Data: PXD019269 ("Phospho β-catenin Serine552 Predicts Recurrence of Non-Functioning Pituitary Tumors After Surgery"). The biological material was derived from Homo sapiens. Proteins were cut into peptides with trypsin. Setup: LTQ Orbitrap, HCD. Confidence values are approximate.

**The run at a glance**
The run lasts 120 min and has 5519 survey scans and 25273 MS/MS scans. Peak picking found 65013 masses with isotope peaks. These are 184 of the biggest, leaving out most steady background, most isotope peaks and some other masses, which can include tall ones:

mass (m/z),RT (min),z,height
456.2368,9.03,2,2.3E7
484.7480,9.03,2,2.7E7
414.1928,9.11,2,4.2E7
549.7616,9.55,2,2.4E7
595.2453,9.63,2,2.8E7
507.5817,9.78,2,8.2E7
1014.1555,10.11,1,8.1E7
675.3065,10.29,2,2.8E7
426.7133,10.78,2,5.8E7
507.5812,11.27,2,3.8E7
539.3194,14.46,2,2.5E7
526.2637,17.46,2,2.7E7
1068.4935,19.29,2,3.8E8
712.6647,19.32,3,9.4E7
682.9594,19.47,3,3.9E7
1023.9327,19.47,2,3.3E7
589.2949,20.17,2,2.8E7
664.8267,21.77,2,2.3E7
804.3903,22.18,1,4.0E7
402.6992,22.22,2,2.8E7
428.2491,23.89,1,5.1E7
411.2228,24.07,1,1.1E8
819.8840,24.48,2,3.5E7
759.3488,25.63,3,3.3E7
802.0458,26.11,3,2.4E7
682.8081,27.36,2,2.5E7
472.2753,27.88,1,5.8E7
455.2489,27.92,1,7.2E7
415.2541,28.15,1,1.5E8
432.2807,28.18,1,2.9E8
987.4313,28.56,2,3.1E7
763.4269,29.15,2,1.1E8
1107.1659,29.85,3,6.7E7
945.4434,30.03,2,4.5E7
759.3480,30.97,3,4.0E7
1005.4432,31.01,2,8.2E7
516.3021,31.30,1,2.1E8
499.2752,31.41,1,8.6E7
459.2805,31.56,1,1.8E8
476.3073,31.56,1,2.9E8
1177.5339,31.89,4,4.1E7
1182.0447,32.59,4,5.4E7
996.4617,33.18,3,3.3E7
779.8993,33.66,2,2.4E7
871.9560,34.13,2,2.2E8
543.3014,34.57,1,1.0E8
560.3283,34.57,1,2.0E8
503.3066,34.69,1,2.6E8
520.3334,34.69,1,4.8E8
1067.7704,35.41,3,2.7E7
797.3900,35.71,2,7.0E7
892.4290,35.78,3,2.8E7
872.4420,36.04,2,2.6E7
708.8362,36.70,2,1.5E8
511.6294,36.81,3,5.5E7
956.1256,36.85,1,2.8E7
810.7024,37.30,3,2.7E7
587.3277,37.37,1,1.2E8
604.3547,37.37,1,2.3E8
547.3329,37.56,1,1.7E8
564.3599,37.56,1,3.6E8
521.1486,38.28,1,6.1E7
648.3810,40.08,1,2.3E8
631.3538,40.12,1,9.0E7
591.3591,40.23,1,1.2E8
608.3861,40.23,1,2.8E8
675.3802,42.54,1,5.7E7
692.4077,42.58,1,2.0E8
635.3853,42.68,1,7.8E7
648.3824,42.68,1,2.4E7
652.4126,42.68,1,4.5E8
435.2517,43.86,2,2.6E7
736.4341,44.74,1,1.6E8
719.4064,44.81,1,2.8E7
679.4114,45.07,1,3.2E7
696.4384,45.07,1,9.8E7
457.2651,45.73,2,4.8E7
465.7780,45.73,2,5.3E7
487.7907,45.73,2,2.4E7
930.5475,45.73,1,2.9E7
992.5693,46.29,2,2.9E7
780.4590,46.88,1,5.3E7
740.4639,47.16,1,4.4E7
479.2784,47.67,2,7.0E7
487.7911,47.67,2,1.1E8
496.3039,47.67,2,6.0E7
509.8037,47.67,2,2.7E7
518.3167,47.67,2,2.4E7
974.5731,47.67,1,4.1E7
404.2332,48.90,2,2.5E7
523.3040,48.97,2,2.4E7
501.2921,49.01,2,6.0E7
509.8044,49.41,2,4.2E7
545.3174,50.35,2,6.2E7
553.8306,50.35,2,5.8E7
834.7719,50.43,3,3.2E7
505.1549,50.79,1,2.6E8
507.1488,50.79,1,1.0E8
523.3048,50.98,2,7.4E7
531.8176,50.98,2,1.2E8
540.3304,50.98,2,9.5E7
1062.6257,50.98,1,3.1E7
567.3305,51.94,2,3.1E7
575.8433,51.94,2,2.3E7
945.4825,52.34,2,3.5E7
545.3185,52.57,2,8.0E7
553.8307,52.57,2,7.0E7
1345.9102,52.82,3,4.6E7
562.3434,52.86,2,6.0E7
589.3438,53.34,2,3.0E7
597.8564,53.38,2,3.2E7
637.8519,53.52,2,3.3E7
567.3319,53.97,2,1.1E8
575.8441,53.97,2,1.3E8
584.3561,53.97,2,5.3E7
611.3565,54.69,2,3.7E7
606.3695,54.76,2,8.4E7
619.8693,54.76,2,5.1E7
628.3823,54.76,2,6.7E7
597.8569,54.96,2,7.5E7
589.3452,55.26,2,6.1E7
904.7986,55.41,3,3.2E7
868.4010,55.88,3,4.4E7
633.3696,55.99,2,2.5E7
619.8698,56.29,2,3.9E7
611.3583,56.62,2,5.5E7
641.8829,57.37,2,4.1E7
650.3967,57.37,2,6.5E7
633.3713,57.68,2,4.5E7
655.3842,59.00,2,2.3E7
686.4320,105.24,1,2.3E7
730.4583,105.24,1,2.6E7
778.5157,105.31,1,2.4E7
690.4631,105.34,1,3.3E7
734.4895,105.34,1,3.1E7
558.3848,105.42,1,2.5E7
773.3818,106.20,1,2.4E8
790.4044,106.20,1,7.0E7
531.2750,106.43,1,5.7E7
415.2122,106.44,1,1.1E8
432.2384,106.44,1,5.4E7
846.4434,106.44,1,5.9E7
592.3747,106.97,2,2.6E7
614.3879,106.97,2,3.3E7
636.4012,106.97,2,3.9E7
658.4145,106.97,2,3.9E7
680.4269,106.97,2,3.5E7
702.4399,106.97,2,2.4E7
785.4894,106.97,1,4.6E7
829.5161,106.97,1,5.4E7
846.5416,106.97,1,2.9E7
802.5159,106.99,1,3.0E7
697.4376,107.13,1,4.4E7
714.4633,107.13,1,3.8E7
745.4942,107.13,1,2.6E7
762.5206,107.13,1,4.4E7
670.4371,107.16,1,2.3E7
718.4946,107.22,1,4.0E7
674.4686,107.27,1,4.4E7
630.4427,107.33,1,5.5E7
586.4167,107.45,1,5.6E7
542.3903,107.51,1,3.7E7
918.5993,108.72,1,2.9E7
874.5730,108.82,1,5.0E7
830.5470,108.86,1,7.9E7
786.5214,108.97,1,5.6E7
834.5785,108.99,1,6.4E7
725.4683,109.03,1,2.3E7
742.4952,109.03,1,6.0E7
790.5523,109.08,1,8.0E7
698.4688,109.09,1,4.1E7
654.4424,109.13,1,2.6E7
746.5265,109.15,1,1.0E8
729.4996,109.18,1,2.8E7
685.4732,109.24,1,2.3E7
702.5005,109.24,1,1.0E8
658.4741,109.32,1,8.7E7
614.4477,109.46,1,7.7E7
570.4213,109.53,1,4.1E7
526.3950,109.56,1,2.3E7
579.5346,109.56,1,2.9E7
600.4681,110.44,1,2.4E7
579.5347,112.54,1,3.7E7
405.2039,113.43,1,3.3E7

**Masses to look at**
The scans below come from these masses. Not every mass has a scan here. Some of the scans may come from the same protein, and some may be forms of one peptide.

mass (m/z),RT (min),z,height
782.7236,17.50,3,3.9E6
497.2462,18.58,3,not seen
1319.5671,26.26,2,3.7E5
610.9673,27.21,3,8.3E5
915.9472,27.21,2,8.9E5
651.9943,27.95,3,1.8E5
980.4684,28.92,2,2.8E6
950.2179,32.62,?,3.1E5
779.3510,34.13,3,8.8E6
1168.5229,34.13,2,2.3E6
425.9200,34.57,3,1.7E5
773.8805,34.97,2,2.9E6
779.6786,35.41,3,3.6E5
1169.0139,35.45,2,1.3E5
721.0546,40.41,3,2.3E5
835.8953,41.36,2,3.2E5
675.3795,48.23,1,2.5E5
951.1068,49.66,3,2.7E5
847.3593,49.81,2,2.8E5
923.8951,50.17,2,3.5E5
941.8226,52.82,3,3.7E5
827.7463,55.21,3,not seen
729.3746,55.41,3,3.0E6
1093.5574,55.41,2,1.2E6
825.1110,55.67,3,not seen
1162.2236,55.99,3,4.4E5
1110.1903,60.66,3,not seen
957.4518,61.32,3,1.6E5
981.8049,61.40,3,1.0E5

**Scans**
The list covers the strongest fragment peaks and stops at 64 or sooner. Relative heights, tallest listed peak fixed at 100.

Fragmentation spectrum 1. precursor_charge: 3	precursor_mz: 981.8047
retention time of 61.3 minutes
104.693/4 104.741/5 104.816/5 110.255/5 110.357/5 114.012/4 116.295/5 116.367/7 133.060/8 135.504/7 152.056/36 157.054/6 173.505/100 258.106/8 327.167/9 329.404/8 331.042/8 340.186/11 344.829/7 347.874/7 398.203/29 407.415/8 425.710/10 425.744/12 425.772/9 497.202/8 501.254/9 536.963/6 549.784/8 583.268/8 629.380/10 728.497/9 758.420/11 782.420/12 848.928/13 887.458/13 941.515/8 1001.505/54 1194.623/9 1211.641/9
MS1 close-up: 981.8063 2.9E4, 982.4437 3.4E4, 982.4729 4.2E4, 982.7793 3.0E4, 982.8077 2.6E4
Assignment: (+229.16)-GTQIEENPLEENILAGEAASQAGDSGN (confidence 0.60)
Ions assigned: y1+ = 133.06; internal AGE = 258.11; internal PLE = 340.19; internal PLEEN = 583.27; b4+ = 629.38; b5+ = 758.42; b6+ = 887.46; b7+ = 1001.51; b9-NH3+ = 1194.62; b9+ = 1211.64

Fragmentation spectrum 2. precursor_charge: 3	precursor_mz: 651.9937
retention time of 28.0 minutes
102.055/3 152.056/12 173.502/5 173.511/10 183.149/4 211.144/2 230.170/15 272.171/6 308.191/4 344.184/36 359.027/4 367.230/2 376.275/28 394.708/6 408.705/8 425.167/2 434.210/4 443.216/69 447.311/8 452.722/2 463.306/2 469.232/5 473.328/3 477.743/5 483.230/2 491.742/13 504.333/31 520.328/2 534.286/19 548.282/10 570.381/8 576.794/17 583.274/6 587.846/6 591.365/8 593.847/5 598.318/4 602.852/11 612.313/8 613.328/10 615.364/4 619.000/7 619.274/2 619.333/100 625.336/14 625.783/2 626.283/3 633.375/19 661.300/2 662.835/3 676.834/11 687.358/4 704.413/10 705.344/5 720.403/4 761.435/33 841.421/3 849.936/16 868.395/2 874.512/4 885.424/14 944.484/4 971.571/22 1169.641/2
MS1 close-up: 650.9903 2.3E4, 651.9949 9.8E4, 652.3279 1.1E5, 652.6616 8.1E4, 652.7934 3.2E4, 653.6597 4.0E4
Assignment: (+229.16)-ERGDES(+79.97)PLGAEGAK(+229.16) (confidence 0.99)
Ions assigned: immonium E = 102.06; internal PL-CO = 183.15; internal PL = 211.14; tag ion = 230.17; b4++ = 344.18; y1+ = 376.28; b5++ = 408.71; b6-H3PO4++ = 443.22; y2+ = 447.31; b7-H3PO4++ = 491.74; y3+ = 504.33; b8-H3PO4++ = 548.28; b9-H3PO4++ = 576.79; b10-H3PO4++ = 612.31; y4-H2O+ = 615.36; precursor-H3PO4+++ = 619.33; b9++ = 625.78; b9++ iso1 = 626.28; y4+ = 633.38; b10++ = 661.30; b11-H3PO4++ = 676.83; b4+ = 687.36; y5+ = 704.41; b12-H3PO4++ = 705.34; y6+ = 761.44; y7+ = 874.51; b6-H3PO4+ = 885.42; y8+ = 971.57; y10-H3PO4+ = 1169.64

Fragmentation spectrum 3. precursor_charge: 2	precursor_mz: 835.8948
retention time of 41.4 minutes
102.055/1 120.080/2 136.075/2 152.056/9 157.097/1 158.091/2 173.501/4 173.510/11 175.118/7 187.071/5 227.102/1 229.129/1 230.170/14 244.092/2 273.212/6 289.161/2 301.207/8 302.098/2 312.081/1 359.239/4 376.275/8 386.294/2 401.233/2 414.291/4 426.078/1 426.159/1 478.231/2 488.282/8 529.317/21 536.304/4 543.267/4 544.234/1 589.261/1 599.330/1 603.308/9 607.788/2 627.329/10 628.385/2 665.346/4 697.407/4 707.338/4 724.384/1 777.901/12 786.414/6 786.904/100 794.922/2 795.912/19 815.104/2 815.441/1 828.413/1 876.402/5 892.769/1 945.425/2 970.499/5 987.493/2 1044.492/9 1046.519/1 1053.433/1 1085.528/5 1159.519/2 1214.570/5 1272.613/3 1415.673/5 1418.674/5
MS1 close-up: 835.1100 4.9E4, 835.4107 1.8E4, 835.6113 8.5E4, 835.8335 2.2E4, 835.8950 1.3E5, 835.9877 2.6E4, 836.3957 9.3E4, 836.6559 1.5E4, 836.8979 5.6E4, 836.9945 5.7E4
Assignment: (+229.16)-ALDVS(+79.97)ASDDEIAR (confidence 0.98)
Ions assigned: immonium E = 102.06; y1-NH3+ = 158.09; y1+ = 175.12; y2-NH3+ = 229.13; tag ion = 230.17; a1+ = 273.21; b1+ = 301.21; y3+ = 359.24; a2+ = 386.29; b2+ = 414.29; y4+ = 488.28; b3+ = 529.32; y5+ = 603.31; b4+ = 628.39; b5-H3PO4+ = 697.41; precursor-H3PO4++ = 786.90; y8+ = 876.40; y9-H3PO4+ = 945.43; b8-H3PO4+ = 970.50; y10-H3PO4+ = 1044.49; b9-H3PO4+ = 1085.53; y11-H3PO4+ = 1159.52; b10-H3PO4+ = 1214.57; y12-H3PO4+ = 1272.61

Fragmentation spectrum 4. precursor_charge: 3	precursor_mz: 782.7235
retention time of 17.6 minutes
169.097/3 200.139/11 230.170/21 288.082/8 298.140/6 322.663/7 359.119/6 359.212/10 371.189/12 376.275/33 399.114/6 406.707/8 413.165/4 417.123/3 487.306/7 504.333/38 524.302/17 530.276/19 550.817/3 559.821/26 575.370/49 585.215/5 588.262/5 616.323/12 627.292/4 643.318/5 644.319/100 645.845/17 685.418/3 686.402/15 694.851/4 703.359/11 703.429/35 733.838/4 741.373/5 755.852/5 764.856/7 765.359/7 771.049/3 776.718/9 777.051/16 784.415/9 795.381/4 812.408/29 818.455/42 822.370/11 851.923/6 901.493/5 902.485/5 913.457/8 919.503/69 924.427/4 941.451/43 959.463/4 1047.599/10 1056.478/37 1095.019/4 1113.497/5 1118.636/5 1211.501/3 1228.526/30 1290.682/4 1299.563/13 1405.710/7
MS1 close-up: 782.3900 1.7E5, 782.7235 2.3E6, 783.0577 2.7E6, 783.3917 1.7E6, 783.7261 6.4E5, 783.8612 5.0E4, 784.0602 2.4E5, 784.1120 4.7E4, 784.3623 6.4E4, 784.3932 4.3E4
Assignment: (+229.16)-YRHVDNIMFENHTVADR (confidence 0.60)
Ions assigned: tag ion = 230.17; y7++ = 406.71; b3+ = 686.40; b9-NH3++ = 694.85; b9++ = 703.36; precursor-H2O+++ = 776.72; precursor-NH3+++ = 777.05; y7-NH3+ = 795.38; y7+ = 812.41; y14-NH3++ = 822.37; y8-NH3+ = 924.43; y8+ = 941.45; b9+ = 1405.71

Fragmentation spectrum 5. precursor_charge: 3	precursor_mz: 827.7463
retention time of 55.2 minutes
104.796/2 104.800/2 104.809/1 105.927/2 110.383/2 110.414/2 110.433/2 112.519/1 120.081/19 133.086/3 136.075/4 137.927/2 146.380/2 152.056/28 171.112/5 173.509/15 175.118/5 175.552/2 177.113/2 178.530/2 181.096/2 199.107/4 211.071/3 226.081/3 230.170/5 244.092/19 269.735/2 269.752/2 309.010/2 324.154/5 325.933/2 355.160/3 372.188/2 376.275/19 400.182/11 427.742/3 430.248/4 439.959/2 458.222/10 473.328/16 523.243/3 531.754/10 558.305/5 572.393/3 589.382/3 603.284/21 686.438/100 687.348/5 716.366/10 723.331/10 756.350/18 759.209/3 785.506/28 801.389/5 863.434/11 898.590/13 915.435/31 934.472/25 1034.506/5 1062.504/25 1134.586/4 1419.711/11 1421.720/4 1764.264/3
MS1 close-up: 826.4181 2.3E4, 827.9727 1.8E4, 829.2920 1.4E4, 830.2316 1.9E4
Assignment: (+229.16)-AEQENNFPTSSIAFLGQNER (confidence 0.99)
Ions assigned: immonium F = 120.08; y1+ = 175.12; tag ion = 230.17; b2+ = 430.25; b3+ = 558.31; y5+ = 603.28; b4+ = 687.35; y6+ = 716.37; b5+ = 801.39; y7+ = 863.43; b6+ = 915.44; y8+ = 934.47; a7+ = 1034.51; b7+ = 1062.50; y10+ = 1134.59; y13+ = 1419.71

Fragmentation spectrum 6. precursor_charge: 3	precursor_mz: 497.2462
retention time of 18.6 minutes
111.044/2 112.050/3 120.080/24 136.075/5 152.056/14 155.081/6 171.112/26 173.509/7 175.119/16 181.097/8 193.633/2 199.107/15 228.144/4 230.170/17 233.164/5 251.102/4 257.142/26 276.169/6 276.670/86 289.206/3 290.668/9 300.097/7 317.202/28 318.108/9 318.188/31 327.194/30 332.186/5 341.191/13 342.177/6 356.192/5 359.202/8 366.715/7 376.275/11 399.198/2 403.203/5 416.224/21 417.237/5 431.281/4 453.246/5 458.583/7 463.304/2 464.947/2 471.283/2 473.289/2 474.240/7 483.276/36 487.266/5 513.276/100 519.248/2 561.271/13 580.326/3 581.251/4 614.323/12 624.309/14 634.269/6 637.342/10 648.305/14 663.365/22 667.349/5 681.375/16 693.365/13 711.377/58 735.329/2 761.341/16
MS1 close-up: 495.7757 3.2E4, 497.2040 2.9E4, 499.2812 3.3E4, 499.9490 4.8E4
Assignment: (+229.16)-SPS(+79.97)PTPTPGPSR (confidence 0.95)
Ions assigned: internal PG = 155.08; internal PT-CO = 171.11; y1+ = 175.12; internal PT-H2O = 181.10; internal PT = 199.11; tag ion = 230.17; y5++ = 257.14; a1+ = 289.21; b1+ = 317.20; y3-H2O+ = 341.19; y3-NH3+ = 342.18; y7++ = 356.19; y3+ = 359.20; y4-NH3+ = 399.20; y4+ = 416.22; b3-H3PO4+ = 483.28; y5+ = 513.28; b4-H3PO4+ = 580.33; b3+ = 581.25; y6+ = 614.32; b5-H3PO4+ = 681.38; y7-H2O+ = 693.37; y7+ = 711.38; b5-H2O+ = 761.34

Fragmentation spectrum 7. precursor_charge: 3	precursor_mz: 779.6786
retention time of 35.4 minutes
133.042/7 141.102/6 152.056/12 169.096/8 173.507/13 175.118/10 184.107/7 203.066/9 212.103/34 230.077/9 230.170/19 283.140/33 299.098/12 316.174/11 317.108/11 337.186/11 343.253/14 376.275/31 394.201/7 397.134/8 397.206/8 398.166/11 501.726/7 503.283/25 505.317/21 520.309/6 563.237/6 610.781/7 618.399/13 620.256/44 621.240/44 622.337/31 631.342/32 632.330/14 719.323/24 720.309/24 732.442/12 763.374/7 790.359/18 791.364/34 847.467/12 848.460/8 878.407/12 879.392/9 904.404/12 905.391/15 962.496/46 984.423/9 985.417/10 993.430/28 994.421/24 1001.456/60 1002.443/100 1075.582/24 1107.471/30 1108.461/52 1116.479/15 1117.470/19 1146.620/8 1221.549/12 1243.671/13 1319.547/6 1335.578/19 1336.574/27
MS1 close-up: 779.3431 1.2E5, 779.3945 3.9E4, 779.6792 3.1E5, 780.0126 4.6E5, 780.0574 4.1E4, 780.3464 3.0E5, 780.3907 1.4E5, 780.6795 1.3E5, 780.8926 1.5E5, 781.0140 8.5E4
Assignment: (+229.16)-LC(+57.02)QC(+57.02)SDNIDPN(+0.98)AVGNC(+57.02)NR (confidence 0.85) or (+229.16)-LC(+57.02)QC(+57.02)SDN(+0.98)IDPNAVGNC(+57.02)NR (confidence 0.10)
Too few site-determining ions to place the modification firmly.
Ions assigned (best match): immonium C(cam) = 133.04; y1+ = 175.12; tag ion = 230.17; internal SDN-H2O = 299.10; internal SDN = 317.11; b1+ = 343.25; y9++ = 501.73; b2+ = 503.28; y4+ = 563.24; y5+ = 620.26; b3+ = 631.34; y6+ = 719.32; a4+ = 763.37; y7+ = 790.36; b4+ = 791.36; b5+ = 878.41; y8+ = 905.39; y9-NH3+ = 985.42; b6+ = 993.43; y9+ = 1002.44; b7+ = 1107.47; y10+ = 1117.47; b9+ = 1335.58; b9+ iso1 = 1336.57

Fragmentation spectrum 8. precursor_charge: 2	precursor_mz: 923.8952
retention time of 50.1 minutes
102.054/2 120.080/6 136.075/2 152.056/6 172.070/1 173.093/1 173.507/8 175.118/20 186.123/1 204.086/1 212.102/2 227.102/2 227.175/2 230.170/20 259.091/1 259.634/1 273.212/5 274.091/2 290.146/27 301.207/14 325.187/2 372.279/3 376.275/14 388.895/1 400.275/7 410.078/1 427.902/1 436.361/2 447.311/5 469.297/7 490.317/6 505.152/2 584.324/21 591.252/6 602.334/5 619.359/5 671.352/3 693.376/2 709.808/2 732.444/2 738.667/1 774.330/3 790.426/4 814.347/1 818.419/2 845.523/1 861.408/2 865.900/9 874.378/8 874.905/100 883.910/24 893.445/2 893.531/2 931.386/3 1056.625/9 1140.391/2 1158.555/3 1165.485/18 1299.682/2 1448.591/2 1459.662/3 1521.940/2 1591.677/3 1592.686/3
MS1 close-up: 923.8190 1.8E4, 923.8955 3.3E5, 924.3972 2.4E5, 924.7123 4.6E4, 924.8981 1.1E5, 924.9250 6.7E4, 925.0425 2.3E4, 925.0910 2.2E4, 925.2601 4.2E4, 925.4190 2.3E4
Assignment: (+229.16)-AVS(+79.97)DSFGPGEWDDR (confidence 0.95) or (+229.16)-AVSDS(+79.97)FGPGEWDDR (confidence 0.05)
Too few site-determining ions to place the modification firmly.
Ions assigned (best match): immonium E = 102.05; immonium F = 120.08; y1+ = 175.12; internal GPG = 212.10; tag ion = 230.17; a1+ = 273.21; y2+ = 290.15; b1+ = 301.21; a2+ = 372.28; b2+ = 400.28; b3-H3PO4+ = 469.30; b4-H3PO4+ = 584.32; y4+ = 591.25; b5-H3PO4+ = 671.35; b6-H3PO4+ = 818.42; y7+ = 874.38; precursor-H3PO4++ = 874.91; y8+ = 931.39; b10-H3PO4+ = 1158.56; y10+ = 1165.49; y13-H3PO4+ = 1448.59; b12-H3PO4+ = 1459.66

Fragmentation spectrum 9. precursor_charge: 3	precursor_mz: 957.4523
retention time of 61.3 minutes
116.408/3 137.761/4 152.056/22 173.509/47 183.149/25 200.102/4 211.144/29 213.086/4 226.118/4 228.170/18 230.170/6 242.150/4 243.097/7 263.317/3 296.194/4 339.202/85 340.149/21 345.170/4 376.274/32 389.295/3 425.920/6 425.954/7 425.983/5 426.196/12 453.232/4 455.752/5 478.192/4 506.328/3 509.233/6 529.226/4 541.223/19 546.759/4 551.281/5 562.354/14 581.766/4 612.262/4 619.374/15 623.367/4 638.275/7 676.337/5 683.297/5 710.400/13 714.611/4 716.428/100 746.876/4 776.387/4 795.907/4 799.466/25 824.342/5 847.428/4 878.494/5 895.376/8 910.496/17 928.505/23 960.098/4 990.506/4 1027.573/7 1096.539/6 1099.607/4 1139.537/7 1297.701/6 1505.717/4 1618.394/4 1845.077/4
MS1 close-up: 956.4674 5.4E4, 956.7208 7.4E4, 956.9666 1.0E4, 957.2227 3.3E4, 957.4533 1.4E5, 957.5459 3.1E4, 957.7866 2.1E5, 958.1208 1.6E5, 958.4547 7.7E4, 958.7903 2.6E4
Assignment: (+42.01)-AEPLQPDPGAAEDAAAQAVET(+79.97)PGWK(+229.16) (confidence 0.99)
Ions assigned: internal GAA = 200.10; internal PGA = 226.12; tag ion = 230.17; b2+ = 243.10; internal PLQ = 339.20; b3+ = 340.15; y1+ = 376.27; internal PGAAE = 426.20; b4+ = 453.23; internal PDPGAA = 509.23; internal PGAAED = 541.22; internal PLQPD = 551.28; y2+ = 562.35; y3+ = 619.37; y4+ = 716.43; y5-H3PO4+ = 799.47; y6-H3PO4+ = 928.51; y18-H3PO4++ = 990.51; y7-H3PO4+ = 1027.57; y20-H3PO4++ = 1096.54; y10-H3PO4+ = 1297.70

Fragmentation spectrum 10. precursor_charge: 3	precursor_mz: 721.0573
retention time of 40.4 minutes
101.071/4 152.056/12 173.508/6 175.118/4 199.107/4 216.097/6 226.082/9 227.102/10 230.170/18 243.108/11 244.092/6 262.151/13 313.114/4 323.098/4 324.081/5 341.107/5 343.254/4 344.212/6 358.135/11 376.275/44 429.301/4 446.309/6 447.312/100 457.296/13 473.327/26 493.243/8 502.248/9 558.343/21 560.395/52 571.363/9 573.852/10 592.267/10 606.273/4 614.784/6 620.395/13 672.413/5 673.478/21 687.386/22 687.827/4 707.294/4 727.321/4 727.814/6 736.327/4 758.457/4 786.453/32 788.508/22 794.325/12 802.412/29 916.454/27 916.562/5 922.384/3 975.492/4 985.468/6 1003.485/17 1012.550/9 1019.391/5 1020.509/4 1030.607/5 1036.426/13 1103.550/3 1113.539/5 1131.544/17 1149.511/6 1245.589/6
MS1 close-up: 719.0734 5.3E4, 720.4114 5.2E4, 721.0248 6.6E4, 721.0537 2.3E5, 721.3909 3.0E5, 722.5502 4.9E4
Assignment: (+229.16)-NLTEDNSQNQDLIAK(+229.16) (confidence 0.99)
Ions assigned: immonium Q = 101.07; internal SQ = 216.10; tag ion = 230.17; internal QN = 243.11; internal QD = 244.09; b1+ = 344.21; internal NQD = 358.14; y1+ = 376.28; a2+ = 429.30; y2+ = 447.31; b2+ = 457.30; b3+ = 558.34; y3+ = 560.40; y4+ = 673.48; b4+ = 687.39; y5+ = 788.51; b5+ = 802.41; b6+ = 916.45; y6+ = 916.56; a7+ = 975.49; b7-H2O+ = 985.47; b7+ = 1003.49; y7+ = 1030.61; a8+ = 1103.55; b8-H2O+ = 1113.54; b8+ = 1131.54; b9+ = 1245.59
Another precursor seems to contribute: (+229.16)-LLDTNPEINQSDSQDSR/3 at m/z 721.02, with y1+ = 175.12; y2+ = 262.15; b3+ = 571.36; y5+ = 592.27; b4+ = 672.41; y6+ = 707.29; b5+ = 786.45; y7+ = 794.33; y8+ = 922.38; b7+ = 1012.55; y9+ = 1036.43; y10+ = 1149.51

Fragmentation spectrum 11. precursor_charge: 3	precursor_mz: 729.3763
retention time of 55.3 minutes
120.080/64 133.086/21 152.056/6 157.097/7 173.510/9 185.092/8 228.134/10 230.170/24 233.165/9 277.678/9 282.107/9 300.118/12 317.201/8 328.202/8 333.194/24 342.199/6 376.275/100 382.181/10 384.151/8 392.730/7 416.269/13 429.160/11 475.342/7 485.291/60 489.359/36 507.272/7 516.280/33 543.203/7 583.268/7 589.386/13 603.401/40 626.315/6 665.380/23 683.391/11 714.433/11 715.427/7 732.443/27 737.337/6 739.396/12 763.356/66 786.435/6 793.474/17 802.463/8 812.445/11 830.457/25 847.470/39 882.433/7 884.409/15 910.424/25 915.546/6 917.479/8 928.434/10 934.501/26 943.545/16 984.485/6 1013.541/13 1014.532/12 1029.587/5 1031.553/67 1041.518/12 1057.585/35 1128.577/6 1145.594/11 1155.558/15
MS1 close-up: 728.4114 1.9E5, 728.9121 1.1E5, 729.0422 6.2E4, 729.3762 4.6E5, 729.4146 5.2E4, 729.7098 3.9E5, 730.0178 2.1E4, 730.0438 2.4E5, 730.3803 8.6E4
Assignment: (+229.16)-SVS(+79.97)PTFLNPSDENLK(+229.16) (confidence 0.99)
Ions assigned: immonium F = 120.08; internal PS-CO = 157.10; internal PS = 185.09; internal LN = 228.13; tag ion = 230.17; internal PSD-H2O = 282.11; internal PSD = 300.12; b1+ = 317.20; y1+ = 376.28; b2+ = 416.27; internal PSDE = 429.16; b3-H3PO4+ = 485.29; y2+ = 489.36; y7-H2O++ = 507.27; y7++ = 516.28; internal PSDEN = 543.20; b3+ = 583.27; y3+ = 603.40; b5-H3PO4+ = 683.39; y4-H2O+ = 714.43; y4+ = 732.44; b5-H2O+ = 763.36; b6-H3PO4+ = 830.46; y5+ = 847.47; b6-H2O+ = 910.42; y6-NH3+ = 917.48; b6+ = 928.43; y6+ = 934.50; b7-H3PO4+ = 943.55; y7-H2O+ = 1013.54; y7-NH3+ = 1014.53; y7+ = 1031.55; b7+ = 1041.52; b8-H3PO4+ = 1057.59; y8-NH3+ = 1128.58; y8+ = 1145.59; b8+ = 1155.56

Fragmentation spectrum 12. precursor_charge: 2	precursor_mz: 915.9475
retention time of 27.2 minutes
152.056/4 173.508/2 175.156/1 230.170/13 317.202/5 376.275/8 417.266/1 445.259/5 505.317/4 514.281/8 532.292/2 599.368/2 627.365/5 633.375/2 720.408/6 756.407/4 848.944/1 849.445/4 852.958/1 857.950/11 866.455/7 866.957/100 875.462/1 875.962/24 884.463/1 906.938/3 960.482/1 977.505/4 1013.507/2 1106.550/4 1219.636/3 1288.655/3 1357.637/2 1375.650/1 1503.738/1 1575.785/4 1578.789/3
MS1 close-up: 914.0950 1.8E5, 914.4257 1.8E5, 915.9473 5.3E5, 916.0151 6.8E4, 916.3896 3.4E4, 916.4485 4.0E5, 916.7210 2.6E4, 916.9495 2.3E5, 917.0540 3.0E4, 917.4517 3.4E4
Assignment: (+229.16)-SQS(+79.97)IEQESQEK(+229.16) (confidence 0.99)
Ions assigned: tag ion = 230.17; b1+ = 317.20; y1+ = 376.28; a2+ = 417.27; b2+ = 445.26; y2+ = 505.32; b3-H3PO4+ = 514.28; b4-H3PO4+ = 627.37; y3+ = 633.38; y4+ = 720.41; b5-H3PO4+ = 756.41; y5+ = 849.45; precursor-H3PO4++ = 866.96; b6-H3PO4+ = 884.46; precursor-H2O++ = 906.94; y6-NH3+ = 960.48; y6+ = 977.51; b7-H3PO4+ = 1013.51; y7+ = 1106.55; y8+ = 1219.64; y9-H3PO4+ = 1288.66; b10-H3PO4+ = 1357.64

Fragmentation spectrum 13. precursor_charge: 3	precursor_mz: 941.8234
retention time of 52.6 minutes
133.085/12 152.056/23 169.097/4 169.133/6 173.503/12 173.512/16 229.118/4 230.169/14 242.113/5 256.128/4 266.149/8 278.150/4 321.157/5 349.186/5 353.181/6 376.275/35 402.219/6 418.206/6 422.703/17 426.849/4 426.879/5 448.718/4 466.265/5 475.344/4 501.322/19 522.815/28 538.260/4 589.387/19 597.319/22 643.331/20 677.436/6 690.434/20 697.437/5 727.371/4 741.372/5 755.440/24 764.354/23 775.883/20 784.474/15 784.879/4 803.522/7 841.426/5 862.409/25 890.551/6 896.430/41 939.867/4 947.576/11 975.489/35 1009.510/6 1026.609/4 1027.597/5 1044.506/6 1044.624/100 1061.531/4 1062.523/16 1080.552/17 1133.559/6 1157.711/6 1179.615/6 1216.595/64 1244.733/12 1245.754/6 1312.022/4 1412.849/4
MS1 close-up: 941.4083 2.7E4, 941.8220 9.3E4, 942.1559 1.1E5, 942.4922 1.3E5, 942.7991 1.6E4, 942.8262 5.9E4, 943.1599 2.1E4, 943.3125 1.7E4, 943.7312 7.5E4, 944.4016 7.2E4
Assignment: (+229.16)-GDGGSTTGLSAT(+79.97)PPASLPGSLTNVK(+229.16) (confidence 0.98)
Ions assigned: internal PA = 169.10; tag ion = 230.17; internal PGS = 242.11; internal PAS = 256.13; internal PPA = 266.15; internal PPAS = 353.18; y1+ = 376.28; b2+ = 402.22; internal PPASL = 466.27; y2+ = 475.34; y8++ = 522.82; y3+ = 589.39; y4+ = 690.43; y13++ = 755.44; y5+ = 803.52; b8+ = 862.41; y6+ = 890.55; y7+ = 947.58; b9+ = 975.49; y8-H2O+ = 1026.61; y8-NH3+ = 1027.60; b10-H2O+ = 1044.51; y8+ = 1044.62; b10+ = 1062.52; b11+ = 1133.56; y9+ = 1157.71; b12-H3PO4+ = 1216.60; y10+ = 1244.73

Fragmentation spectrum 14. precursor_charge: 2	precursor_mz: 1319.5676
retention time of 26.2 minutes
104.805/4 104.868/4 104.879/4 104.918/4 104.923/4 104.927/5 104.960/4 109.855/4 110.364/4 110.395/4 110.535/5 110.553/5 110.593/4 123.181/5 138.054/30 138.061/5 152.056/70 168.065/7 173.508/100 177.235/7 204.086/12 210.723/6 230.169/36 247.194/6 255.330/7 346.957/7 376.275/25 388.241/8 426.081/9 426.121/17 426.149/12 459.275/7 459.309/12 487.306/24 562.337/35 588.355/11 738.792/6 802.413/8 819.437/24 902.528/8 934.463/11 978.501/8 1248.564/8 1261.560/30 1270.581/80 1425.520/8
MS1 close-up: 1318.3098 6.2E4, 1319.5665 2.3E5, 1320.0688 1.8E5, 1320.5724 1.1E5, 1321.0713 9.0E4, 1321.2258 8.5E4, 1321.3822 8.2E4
Assignment: (+229.16)-TGVTSTSDS(+79.97)EEEGDDQEGEK(+229.16) (confidence 0.60) or (+229.16)-TGVTS(+79.97)TSDSEEEGDDQEGEK(+229.16) (confidence 0.15) or (+229.16)-TGVTSTS(+79.97)DSEEEGDDQEGEK(+229.16) (confidence 0.10)
Too few site-determining ions to place the modification firmly.
Ions assigned (best match): tag ion = 230.17; y1+ = 376.28; b2+ = 388.24; a3+ = 459.31; b3+ = 487.31; y3+ = 562.34; b4+ = 588.36; y5-NH3+ = 802.41; y5+ = 819.44; y6+ = 934.46; b8+ = 978.50; precursor-H3PO4++ = 1270.58

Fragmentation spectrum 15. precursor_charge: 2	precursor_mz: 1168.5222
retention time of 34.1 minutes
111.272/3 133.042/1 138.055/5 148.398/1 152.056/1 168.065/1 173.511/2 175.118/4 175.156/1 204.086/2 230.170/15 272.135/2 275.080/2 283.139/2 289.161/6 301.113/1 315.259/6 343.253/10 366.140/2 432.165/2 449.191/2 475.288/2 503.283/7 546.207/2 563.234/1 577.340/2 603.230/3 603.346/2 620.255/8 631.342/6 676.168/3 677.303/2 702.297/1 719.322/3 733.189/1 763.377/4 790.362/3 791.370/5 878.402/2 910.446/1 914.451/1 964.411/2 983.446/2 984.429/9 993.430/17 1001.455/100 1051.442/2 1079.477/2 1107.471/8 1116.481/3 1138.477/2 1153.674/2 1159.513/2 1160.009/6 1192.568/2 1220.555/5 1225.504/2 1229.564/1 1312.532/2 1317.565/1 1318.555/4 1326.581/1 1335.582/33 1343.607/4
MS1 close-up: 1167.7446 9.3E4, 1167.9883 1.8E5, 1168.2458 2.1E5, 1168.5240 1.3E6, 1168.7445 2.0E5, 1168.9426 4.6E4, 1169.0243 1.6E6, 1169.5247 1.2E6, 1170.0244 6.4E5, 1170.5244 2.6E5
Against scan 7, this peptide measures about 0.98 Da lighter. Shared peaks include that scan's b6+, b7+, b9+, y1+, y4+, y5+, y6+ and y7+. Shifted by that mass: that scan's y9+ to 1001.46, y10+ to 1116.48.
Assignment: (+229.16)-LC(+57.02)QC(+57.02)SDNIDPNAVGNC(+57.02)NR (confidence 0.99)
Ions assigned: immonium C(cam) = 133.04; y1+ = 175.12; tag ion = 230.17; y2-NH3+ = 272.14; internal NC(+57.02) = 275.08; internal PNA = 283.14; y2+ = 289.16; a1+ = 315.26; b1+ = 343.25; y3-NH3+ = 432.17; y3+ = 449.19; a2+ = 475.29; b2+ = 503.28; y4-NH3+ = 546.21; y4+ = 563.23; y5-NH3+ = 603.23; a3+ = 603.35; y5+ = 620.26; b3+ = 631.34; y6-NH3+ = 702.30; y6+ = 719.32; a4+ = 763.38; y7+ = 790.36; b4+ = 791.37; b5+ = 878.40; y9-NH3+ = 984.43; b6+ = 993.43; y9+ = 1001.46; a7+ = 1079.48; b7+ = 1107.47; y10+ = 1116.48; precursor-H2O++ = 1159.51; precursor-NH3++ = 1160.01; a8+ = 1192.57; b8+ = 1220.56; y11+ = 1229.56; b9-H2O+ = 1317.57; b9-NH3+ = 1318.56; y12-NH3+ = 1326.58; b9+ = 1335.58; y12+ = 1343.61

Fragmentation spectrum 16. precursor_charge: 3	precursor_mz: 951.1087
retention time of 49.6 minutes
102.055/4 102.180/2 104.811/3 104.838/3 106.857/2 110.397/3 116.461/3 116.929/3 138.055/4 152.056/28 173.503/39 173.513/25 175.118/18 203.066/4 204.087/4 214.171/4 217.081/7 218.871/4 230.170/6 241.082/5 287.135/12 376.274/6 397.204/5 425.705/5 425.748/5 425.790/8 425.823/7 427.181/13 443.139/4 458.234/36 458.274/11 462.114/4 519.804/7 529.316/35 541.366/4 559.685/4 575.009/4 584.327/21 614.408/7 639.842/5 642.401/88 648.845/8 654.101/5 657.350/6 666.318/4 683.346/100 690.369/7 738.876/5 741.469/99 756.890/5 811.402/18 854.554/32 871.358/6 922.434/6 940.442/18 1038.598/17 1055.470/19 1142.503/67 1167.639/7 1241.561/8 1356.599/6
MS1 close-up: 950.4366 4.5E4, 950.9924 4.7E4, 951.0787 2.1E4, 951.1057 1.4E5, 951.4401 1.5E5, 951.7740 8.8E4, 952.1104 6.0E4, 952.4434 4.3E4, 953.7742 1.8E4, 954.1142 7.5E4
Assignment: (+229.16)-VEAIVIS(+79.97)DEETDVSDEQPQGPER (confidence 0.99)
Ions assigned: immonium E = 102.06; y1+ = 175.12; internal SD = 203.07; internal TD = 217.08; tag ion = 230.17; y2-NH3+ = 287.14; y7-H2O++ = 397.20; y4+ = 458.23; b3+ = 529.32; a4+ = 614.41; b4+ = 642.40; y6-NH3+ = 666.32; y6+ = 683.35; b5+ = 741.47; y7+ = 811.40; b6+ = 854.55; y8-H2O+ = 922.43; y8+ = 940.44; b8-H3PO4+ = 1038.60; y9+ = 1055.47; y10+ = 1142.50; b9-H3PO4+ = 1167.64; y11+ = 1241.56; y12+ = 1356.60

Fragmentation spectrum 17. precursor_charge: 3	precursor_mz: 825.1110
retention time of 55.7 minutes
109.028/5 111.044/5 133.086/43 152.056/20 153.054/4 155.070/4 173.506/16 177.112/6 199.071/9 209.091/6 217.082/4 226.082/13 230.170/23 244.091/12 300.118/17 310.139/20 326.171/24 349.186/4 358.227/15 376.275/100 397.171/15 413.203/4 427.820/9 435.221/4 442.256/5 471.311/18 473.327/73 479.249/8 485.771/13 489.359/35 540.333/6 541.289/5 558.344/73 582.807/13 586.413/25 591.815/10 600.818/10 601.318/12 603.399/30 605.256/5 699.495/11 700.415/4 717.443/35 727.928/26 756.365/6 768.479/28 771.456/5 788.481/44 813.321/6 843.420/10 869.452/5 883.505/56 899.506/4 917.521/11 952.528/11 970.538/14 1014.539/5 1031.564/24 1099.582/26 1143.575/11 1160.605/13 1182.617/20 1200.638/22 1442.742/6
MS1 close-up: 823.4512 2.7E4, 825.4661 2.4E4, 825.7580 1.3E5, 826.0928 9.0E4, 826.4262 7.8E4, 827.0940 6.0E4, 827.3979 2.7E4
Assignment: (+229.16)-QLSPLDSETLENEANNIK(+229.16) (confidence 0.99)
Ions assigned: internal SE-H2O = 199.07; internal SE = 217.08; internal EN-H2O = 226.08; tag ion = 230.17; internal EN = 244.09; internal PLD = 326.17; b1+ = 358.23; y1+ = 376.28; internal SPLD = 413.20; b2+ = 471.31; y2+ = 489.36; b3-H2O+ = 540.33; b3+ = 558.34; y3+ = 603.40; y4-NH3+ = 700.42; y4+ = 717.44; b5+ = 768.48; y5-NH3+ = 771.46; y5+ = 788.48; b6+ = 883.51; y6-H2O+ = 899.51; y6+ = 917.52; b7-H2O+ = 952.53; b7+ = 970.54; y7-NH3+ = 1014.54; y7+ = 1031.56; b8+ = 1099.58; y8-NH3+ = 1143.58; y8+ = 1160.61; b9-H2O+ = 1182.62; b11+ = 1442.74

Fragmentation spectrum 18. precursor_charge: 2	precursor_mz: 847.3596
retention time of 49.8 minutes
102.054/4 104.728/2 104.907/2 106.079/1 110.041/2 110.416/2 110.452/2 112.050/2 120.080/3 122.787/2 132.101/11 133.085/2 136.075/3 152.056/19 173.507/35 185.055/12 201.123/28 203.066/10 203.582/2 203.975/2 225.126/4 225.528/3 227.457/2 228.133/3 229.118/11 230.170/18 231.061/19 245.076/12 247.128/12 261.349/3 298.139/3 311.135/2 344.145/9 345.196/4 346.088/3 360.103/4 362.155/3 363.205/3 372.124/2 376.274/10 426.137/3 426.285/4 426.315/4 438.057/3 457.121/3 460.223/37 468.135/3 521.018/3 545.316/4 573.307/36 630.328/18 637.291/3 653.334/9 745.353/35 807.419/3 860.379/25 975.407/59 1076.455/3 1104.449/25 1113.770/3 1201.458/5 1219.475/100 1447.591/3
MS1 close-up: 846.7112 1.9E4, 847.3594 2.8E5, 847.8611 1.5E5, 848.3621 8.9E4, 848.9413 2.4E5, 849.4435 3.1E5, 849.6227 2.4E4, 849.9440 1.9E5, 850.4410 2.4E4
Assignment: (+229.16)-DDIGDDDEDIDDI (confidence 0.99)
Ions assigned: immonium E = 102.05; y1+ = 132.10; internal DD-CO = 203.07; y2-H2O+ = 229.12; tag ion = 230.17; internal DD = 231.06; internal DE = 245.08; y2+ = 247.13; y3-H2O+ = 344.15; b1+ = 345.20; internal DDD = 346.09; internal DDE = 360.10; y3+ = 362.16; b2+ = 460.22; a3+ = 545.32; b3+ = 573.31; b4+ = 630.33; b5+ = 745.35; b6+ = 860.38; b7+ = 975.41; a8+ = 1076.46; b8+ = 1104.45; b9-H2O+ = 1201.46; b9+ = 1219.48; b11+ = 1447.59

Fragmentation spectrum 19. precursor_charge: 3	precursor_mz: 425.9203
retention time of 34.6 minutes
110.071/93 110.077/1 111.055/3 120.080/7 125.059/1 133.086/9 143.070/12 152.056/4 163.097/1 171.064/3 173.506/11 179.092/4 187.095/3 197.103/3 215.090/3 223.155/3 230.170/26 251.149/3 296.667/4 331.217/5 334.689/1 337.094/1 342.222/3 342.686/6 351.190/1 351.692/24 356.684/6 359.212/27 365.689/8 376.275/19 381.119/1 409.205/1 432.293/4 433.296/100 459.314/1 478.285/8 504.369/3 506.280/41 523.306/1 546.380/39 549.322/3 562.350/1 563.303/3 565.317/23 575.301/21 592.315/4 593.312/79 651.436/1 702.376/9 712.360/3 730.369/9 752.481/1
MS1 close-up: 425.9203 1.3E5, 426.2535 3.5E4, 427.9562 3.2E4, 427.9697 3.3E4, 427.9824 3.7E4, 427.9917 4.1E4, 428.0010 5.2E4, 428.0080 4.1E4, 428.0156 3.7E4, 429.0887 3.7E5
Assignment: (+229.16)-EFSHLGK(+229.16) (confidence 0.90)
Ions assigned: immonium H = 110.07; immonium F = 120.08; internal HL-CO = 223.16; tag ion = 230.17; internal HL = 251.15; a1+ = 331.22; y4++ = 342.22; b4-H2O++ = 356.68; b1+ = 359.21; b4++ = 365.69; y1+ = 376.28; y2+ = 433.30; a2+ = 478.29; b2+ = 506.28; y3+ = 546.38; a3+ = 565.32; b3-H2O+ = 575.30; b3+ = 593.31; a4+ = 702.38; b4-H2O+ = 712.36; b4+ = 730.37

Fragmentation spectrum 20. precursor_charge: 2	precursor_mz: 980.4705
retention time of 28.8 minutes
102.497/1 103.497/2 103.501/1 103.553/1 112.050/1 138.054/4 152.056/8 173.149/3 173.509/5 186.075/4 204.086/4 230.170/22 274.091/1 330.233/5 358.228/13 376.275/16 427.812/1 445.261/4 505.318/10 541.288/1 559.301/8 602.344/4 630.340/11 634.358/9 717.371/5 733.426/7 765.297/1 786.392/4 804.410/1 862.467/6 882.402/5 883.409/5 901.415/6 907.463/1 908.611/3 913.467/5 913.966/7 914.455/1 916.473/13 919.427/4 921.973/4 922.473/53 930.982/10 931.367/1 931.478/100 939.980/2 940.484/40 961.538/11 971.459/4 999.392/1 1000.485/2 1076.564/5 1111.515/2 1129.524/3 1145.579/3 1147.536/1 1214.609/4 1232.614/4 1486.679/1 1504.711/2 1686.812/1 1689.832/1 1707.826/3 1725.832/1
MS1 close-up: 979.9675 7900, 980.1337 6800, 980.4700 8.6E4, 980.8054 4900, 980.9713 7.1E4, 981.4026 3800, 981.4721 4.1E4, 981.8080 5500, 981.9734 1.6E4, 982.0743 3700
Assignment: (+229.16)-QSNASS(+79.97)DVEVEEK(+229.16) (confidence 0.98)
Ions assigned: tag ion = 230.17; a1+ = 330.23; b1+ = 358.23; y1+ = 376.28; b2+ = 445.26; y2+ = 505.32; b3-H2O+ = 541.29; b3+ = 559.30; a4+ = 602.34; b4+ = 630.34; y3+ = 634.36; b5+ = 717.37; y4+ = 733.43; b6-H3PO4+ = 786.39; y5+ = 862.47; b7-H3PO4+ = 901.42; precursor-H3PO4++ = 931.48; y6+ = 961.54; precursor-H2O++ = 971.46; b7+ = 999.39; b8-H3PO4+ = 1000.49; y7+ = 1076.56; b9-H3PO4+ = 1129.52; y8-H3PO4+ = 1145.58; y9-H3PO4+ = 1232.61; b12-H3PO4+ = 1486.68

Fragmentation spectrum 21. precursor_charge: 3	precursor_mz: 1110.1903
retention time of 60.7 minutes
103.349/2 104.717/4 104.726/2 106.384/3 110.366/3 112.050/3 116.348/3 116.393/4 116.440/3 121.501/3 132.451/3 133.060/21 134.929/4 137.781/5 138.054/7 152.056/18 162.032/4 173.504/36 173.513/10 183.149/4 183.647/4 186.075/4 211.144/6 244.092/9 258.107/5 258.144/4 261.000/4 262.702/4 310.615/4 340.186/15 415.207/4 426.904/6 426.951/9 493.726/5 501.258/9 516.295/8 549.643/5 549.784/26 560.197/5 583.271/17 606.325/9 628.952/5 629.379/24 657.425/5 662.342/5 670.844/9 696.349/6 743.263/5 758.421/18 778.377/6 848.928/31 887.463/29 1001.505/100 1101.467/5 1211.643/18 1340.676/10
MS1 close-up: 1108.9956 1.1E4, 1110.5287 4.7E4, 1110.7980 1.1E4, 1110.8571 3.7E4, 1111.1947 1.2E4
Assignment: (+229.16)-GTQIEENPLEENILAGEAASQAGDSGNEAAN (confidence 0.90)
Ions assigned: y1+ = 133.06; internal PL-CO = 183.15; internal PL = 211.14; internal EN = 244.09; y3-NH3+ = 258.11; internal PLE = 340.19; b3+ = 516.30; internal PLEEN = 583.27; b4+ = 629.38; internal PLEENI = 696.35; b5+ = 758.42; b6+ = 887.46; b7+ = 1001.51; b9+ = 1211.64; b10+ = 1340.68

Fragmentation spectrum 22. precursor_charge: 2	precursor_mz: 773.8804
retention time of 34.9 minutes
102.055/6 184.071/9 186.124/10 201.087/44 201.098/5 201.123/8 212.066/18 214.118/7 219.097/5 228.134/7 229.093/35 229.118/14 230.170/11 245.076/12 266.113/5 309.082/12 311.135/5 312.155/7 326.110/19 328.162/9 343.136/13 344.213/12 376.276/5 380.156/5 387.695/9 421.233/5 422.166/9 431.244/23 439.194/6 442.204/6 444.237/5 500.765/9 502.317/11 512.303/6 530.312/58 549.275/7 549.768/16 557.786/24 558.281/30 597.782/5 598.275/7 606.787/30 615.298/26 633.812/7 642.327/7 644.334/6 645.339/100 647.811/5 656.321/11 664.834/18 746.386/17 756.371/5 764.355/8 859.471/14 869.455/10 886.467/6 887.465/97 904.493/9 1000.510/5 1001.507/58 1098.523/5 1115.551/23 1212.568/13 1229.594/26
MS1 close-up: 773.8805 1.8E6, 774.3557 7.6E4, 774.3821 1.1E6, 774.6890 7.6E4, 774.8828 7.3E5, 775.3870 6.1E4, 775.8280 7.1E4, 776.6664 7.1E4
Assignment: (+229.16)-NSVDELNNNVEA (confidence 0.99)
Ions assigned: immonium E = 102.06; internal NV-CO = 186.12; y2-H2O+ = 201.09; internal NN-CO = 201.10; internal VE-CO = 201.12; internal NV = 214.12; y2+ = 219.10; internal LN = 228.13; internal NN = 229.09; internal VE = 229.12; tag ion = 230.17; internal DE = 245.08; internal NNV = 328.16; internal NNN = 343.14; b1+ = 344.21; b2+ = 431.24; internal NNNV = 442.20; a3+ = 502.32; b3-H2O+ = 512.30; b3+ = 530.31; b4+ = 645.34; b5-H2O+ = 756.37; a6+ = 859.47; b6-H2O+ = 869.46; b6+ = 887.47; b7+ = 1001.51; b8-NH3+ = 1098.52; b8+ = 1115.55; b9-NH3+ = 1212.57; b9+ = 1229.59

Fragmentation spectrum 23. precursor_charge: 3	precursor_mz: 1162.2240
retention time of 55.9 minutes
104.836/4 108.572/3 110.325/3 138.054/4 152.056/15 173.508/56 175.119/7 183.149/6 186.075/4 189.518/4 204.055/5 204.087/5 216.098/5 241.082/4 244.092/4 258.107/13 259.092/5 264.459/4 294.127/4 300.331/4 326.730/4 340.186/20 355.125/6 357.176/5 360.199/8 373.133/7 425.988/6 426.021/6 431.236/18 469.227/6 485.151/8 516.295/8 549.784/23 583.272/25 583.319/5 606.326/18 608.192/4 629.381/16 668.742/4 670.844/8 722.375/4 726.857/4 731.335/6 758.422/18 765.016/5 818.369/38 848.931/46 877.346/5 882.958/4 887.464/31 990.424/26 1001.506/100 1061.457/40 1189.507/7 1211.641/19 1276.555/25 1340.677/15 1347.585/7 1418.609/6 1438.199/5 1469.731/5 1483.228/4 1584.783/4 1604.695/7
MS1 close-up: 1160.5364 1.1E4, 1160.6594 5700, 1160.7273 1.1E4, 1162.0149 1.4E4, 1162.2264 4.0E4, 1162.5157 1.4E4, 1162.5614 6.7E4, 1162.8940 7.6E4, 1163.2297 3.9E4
Against scan 21, this peptide measures about 156.10 Da heavier. The peaks in common include that scan's b3+, b4+, b5+, b6+, b7+, b9+ and b10+.
Assignment: (+229.16)-GTQIEENPLEENILAGEAASQAGDSGNEAANR (confidence 0.99)
Ions assigned: y1+ = 175.12; internal SQ = 216.10; internal EE-H2O = 241.08; internal EN = 244.09; internal AGE = 258.11; internal EE = 259.09; internal PLE = 340.19; internal EEN-H2O = 355.13; internal ENI = 357.18; y3+ = 360.20; internal EEN = 373.13; y4+ = 431.24; internal PLEE = 469.23; b3+ = 516.30; internal PLEEN = 583.27; b4+ = 629.38; y7+ = 731.34; b5+ = 758.42; y8+ = 818.37; b6+ = 887.46; y10+ = 990.42; b7+ = 1001.51; y11+ = 1061.46; y12+ = 1189.51; b9+ = 1211.64; y13+ = 1276.56; b10+ = 1340.68; y14+ = 1347.59; y15+ = 1418.61; b11+ = 1469.73; y17+ = 1604.70

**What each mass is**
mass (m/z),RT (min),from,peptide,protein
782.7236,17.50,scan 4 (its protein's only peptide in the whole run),(+229.16)-YRHVDNIMFENHTVADR (uncertain),"NPLOC4, if the peptide is right (rests on one peptide)"
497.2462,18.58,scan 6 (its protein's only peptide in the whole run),(+229.16)-SPS(+79.97)PTPTPGPSR,CENPA (rests on one peptide)
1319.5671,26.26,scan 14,(+229.16)-TGVTSTSDS(+79.97)EEEGDDQEGEK(+229.16) (site uncertain),PSIP1
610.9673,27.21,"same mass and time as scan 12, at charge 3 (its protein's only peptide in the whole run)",(+229.16)-SQS(+79.97)IEQESQEK(+229.16),PRPF38B (rests on one peptide)
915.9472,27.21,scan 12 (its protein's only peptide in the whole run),(+229.16)-SQS(+79.97)IEQESQEK(+229.16),PRPF38B (rests on one peptide)
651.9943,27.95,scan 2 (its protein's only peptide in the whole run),(+229.16)-ERGDES(+79.97)PLGAEGAK(+229.16),PALM3 (rests on one peptide)
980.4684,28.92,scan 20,(+229.16)-QSNASS(+79.97)DVEVEEK(+229.16),PSIP1
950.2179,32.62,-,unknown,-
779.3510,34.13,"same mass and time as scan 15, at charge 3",(+229.16)-LC(+57.02)QC(+57.02)SDNIDPNAVGNC(+57.02)NR,LAMC1
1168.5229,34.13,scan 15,(+229.16)-LC(+57.02)QC(+57.02)SDNIDPNAVGNC(+57.02)NR,LAMC1
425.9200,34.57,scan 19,(+229.16)-EFSHLGK(+229.16),GC
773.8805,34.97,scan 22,(+229.16)-NSVDELNNNVEA,FGB
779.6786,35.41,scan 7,(+229.16)-LC(+57.02)QC(+57.02)SDNIDPN(+0.98)AVGNC(+57.02)NR (site uncertain),LAMC1
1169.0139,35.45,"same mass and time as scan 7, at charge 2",(+229.16)-LC(+57.02)QC(+57.02)SDNIDPN(+0.98)AVGNC(+57.02)NR (site uncertain),LAMC1
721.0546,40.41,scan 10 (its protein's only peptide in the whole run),(+229.16)-NLTEDNSQNQDLIAK(+229.16),ATXN10 (rests on one peptide)
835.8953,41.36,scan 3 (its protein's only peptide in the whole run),(+229.16)-ALDVS(+79.97)ASDDEIAR,APEH (rests on one peptide)
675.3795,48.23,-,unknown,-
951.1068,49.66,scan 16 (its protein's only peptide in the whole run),(+229.16)-VEAIVIS(+79.97)DEETDVSDEQPQGPER,ZBTB3 (rests on one peptide)
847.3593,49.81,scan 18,(+229.16)-DDIGDDDEDIDDI,EIF1AY (or a close relative)
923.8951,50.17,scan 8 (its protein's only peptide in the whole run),(+229.16)-AVS(+79.97)DSFGPGEWDDR (site uncertain),TMBIM1 (rests on one peptide)
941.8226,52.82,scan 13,(+229.16)-GDGGSTTGLSAT(+79.97)PPASLPGSLTNVK(+229.16),BRAF
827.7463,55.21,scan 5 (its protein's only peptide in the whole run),(+229.16)-AEQENNFPTSSIAFLGQNER,UBR5 (rests on one peptide)
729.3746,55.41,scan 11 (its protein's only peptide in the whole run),(+229.16)-SVS(+79.97)PTFLNPSDENLK(+229.16),AKAP11 (rests on one peptide)
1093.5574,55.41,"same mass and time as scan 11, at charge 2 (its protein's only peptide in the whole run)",(+229.16)-SVS(+79.97)PTFLNPSDENLK(+229.16),AKAP11 (rests on one peptide)
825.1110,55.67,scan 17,(+229.16)-QLSPLDSETLENEANNIK(+229.16),LAMC1
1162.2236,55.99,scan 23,(+229.16)-GTQIEENPLEENILAGEAASQAGDSGNEAANR,ANKIB1
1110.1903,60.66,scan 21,(+229.16)-GTQIEENPLEENILAGEAASQAGDSGNEAAN,ANKIB1
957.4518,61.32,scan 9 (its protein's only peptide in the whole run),(+42.01)-AEPLQPDPGAAEDAAAQAVET(+79.97)PGWK(+229.16),HEBP2 (rests on one peptide)
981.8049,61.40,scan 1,(+229.16)-GTQIEENPLEENILAGEAASQAGDSGN (uncertain),"ANKIB1, if the peptide is right"

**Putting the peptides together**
- Scans 7, 15 and 17: 2 peptides of Laminin subunit gamma-1 (LAMC1, P11047). These scans cover residues 827-844 and 1273-1290 of its 1609 residues.
- Scans 14 and 20: 2 peptides of PC4 and SFRS1-interacting protein (PSIP1, O75475). These scans cover residues 101-113 and 267-286 of its 530 residues.
- Scans 21 and 23: 2 peptides of Ankyrin repeat and IBR domain-containing protein 1 (ANKIB1, Q9P2G1). These scans cover residues 1034-1065 of its 1089 residues. Scan 1 may belong here too.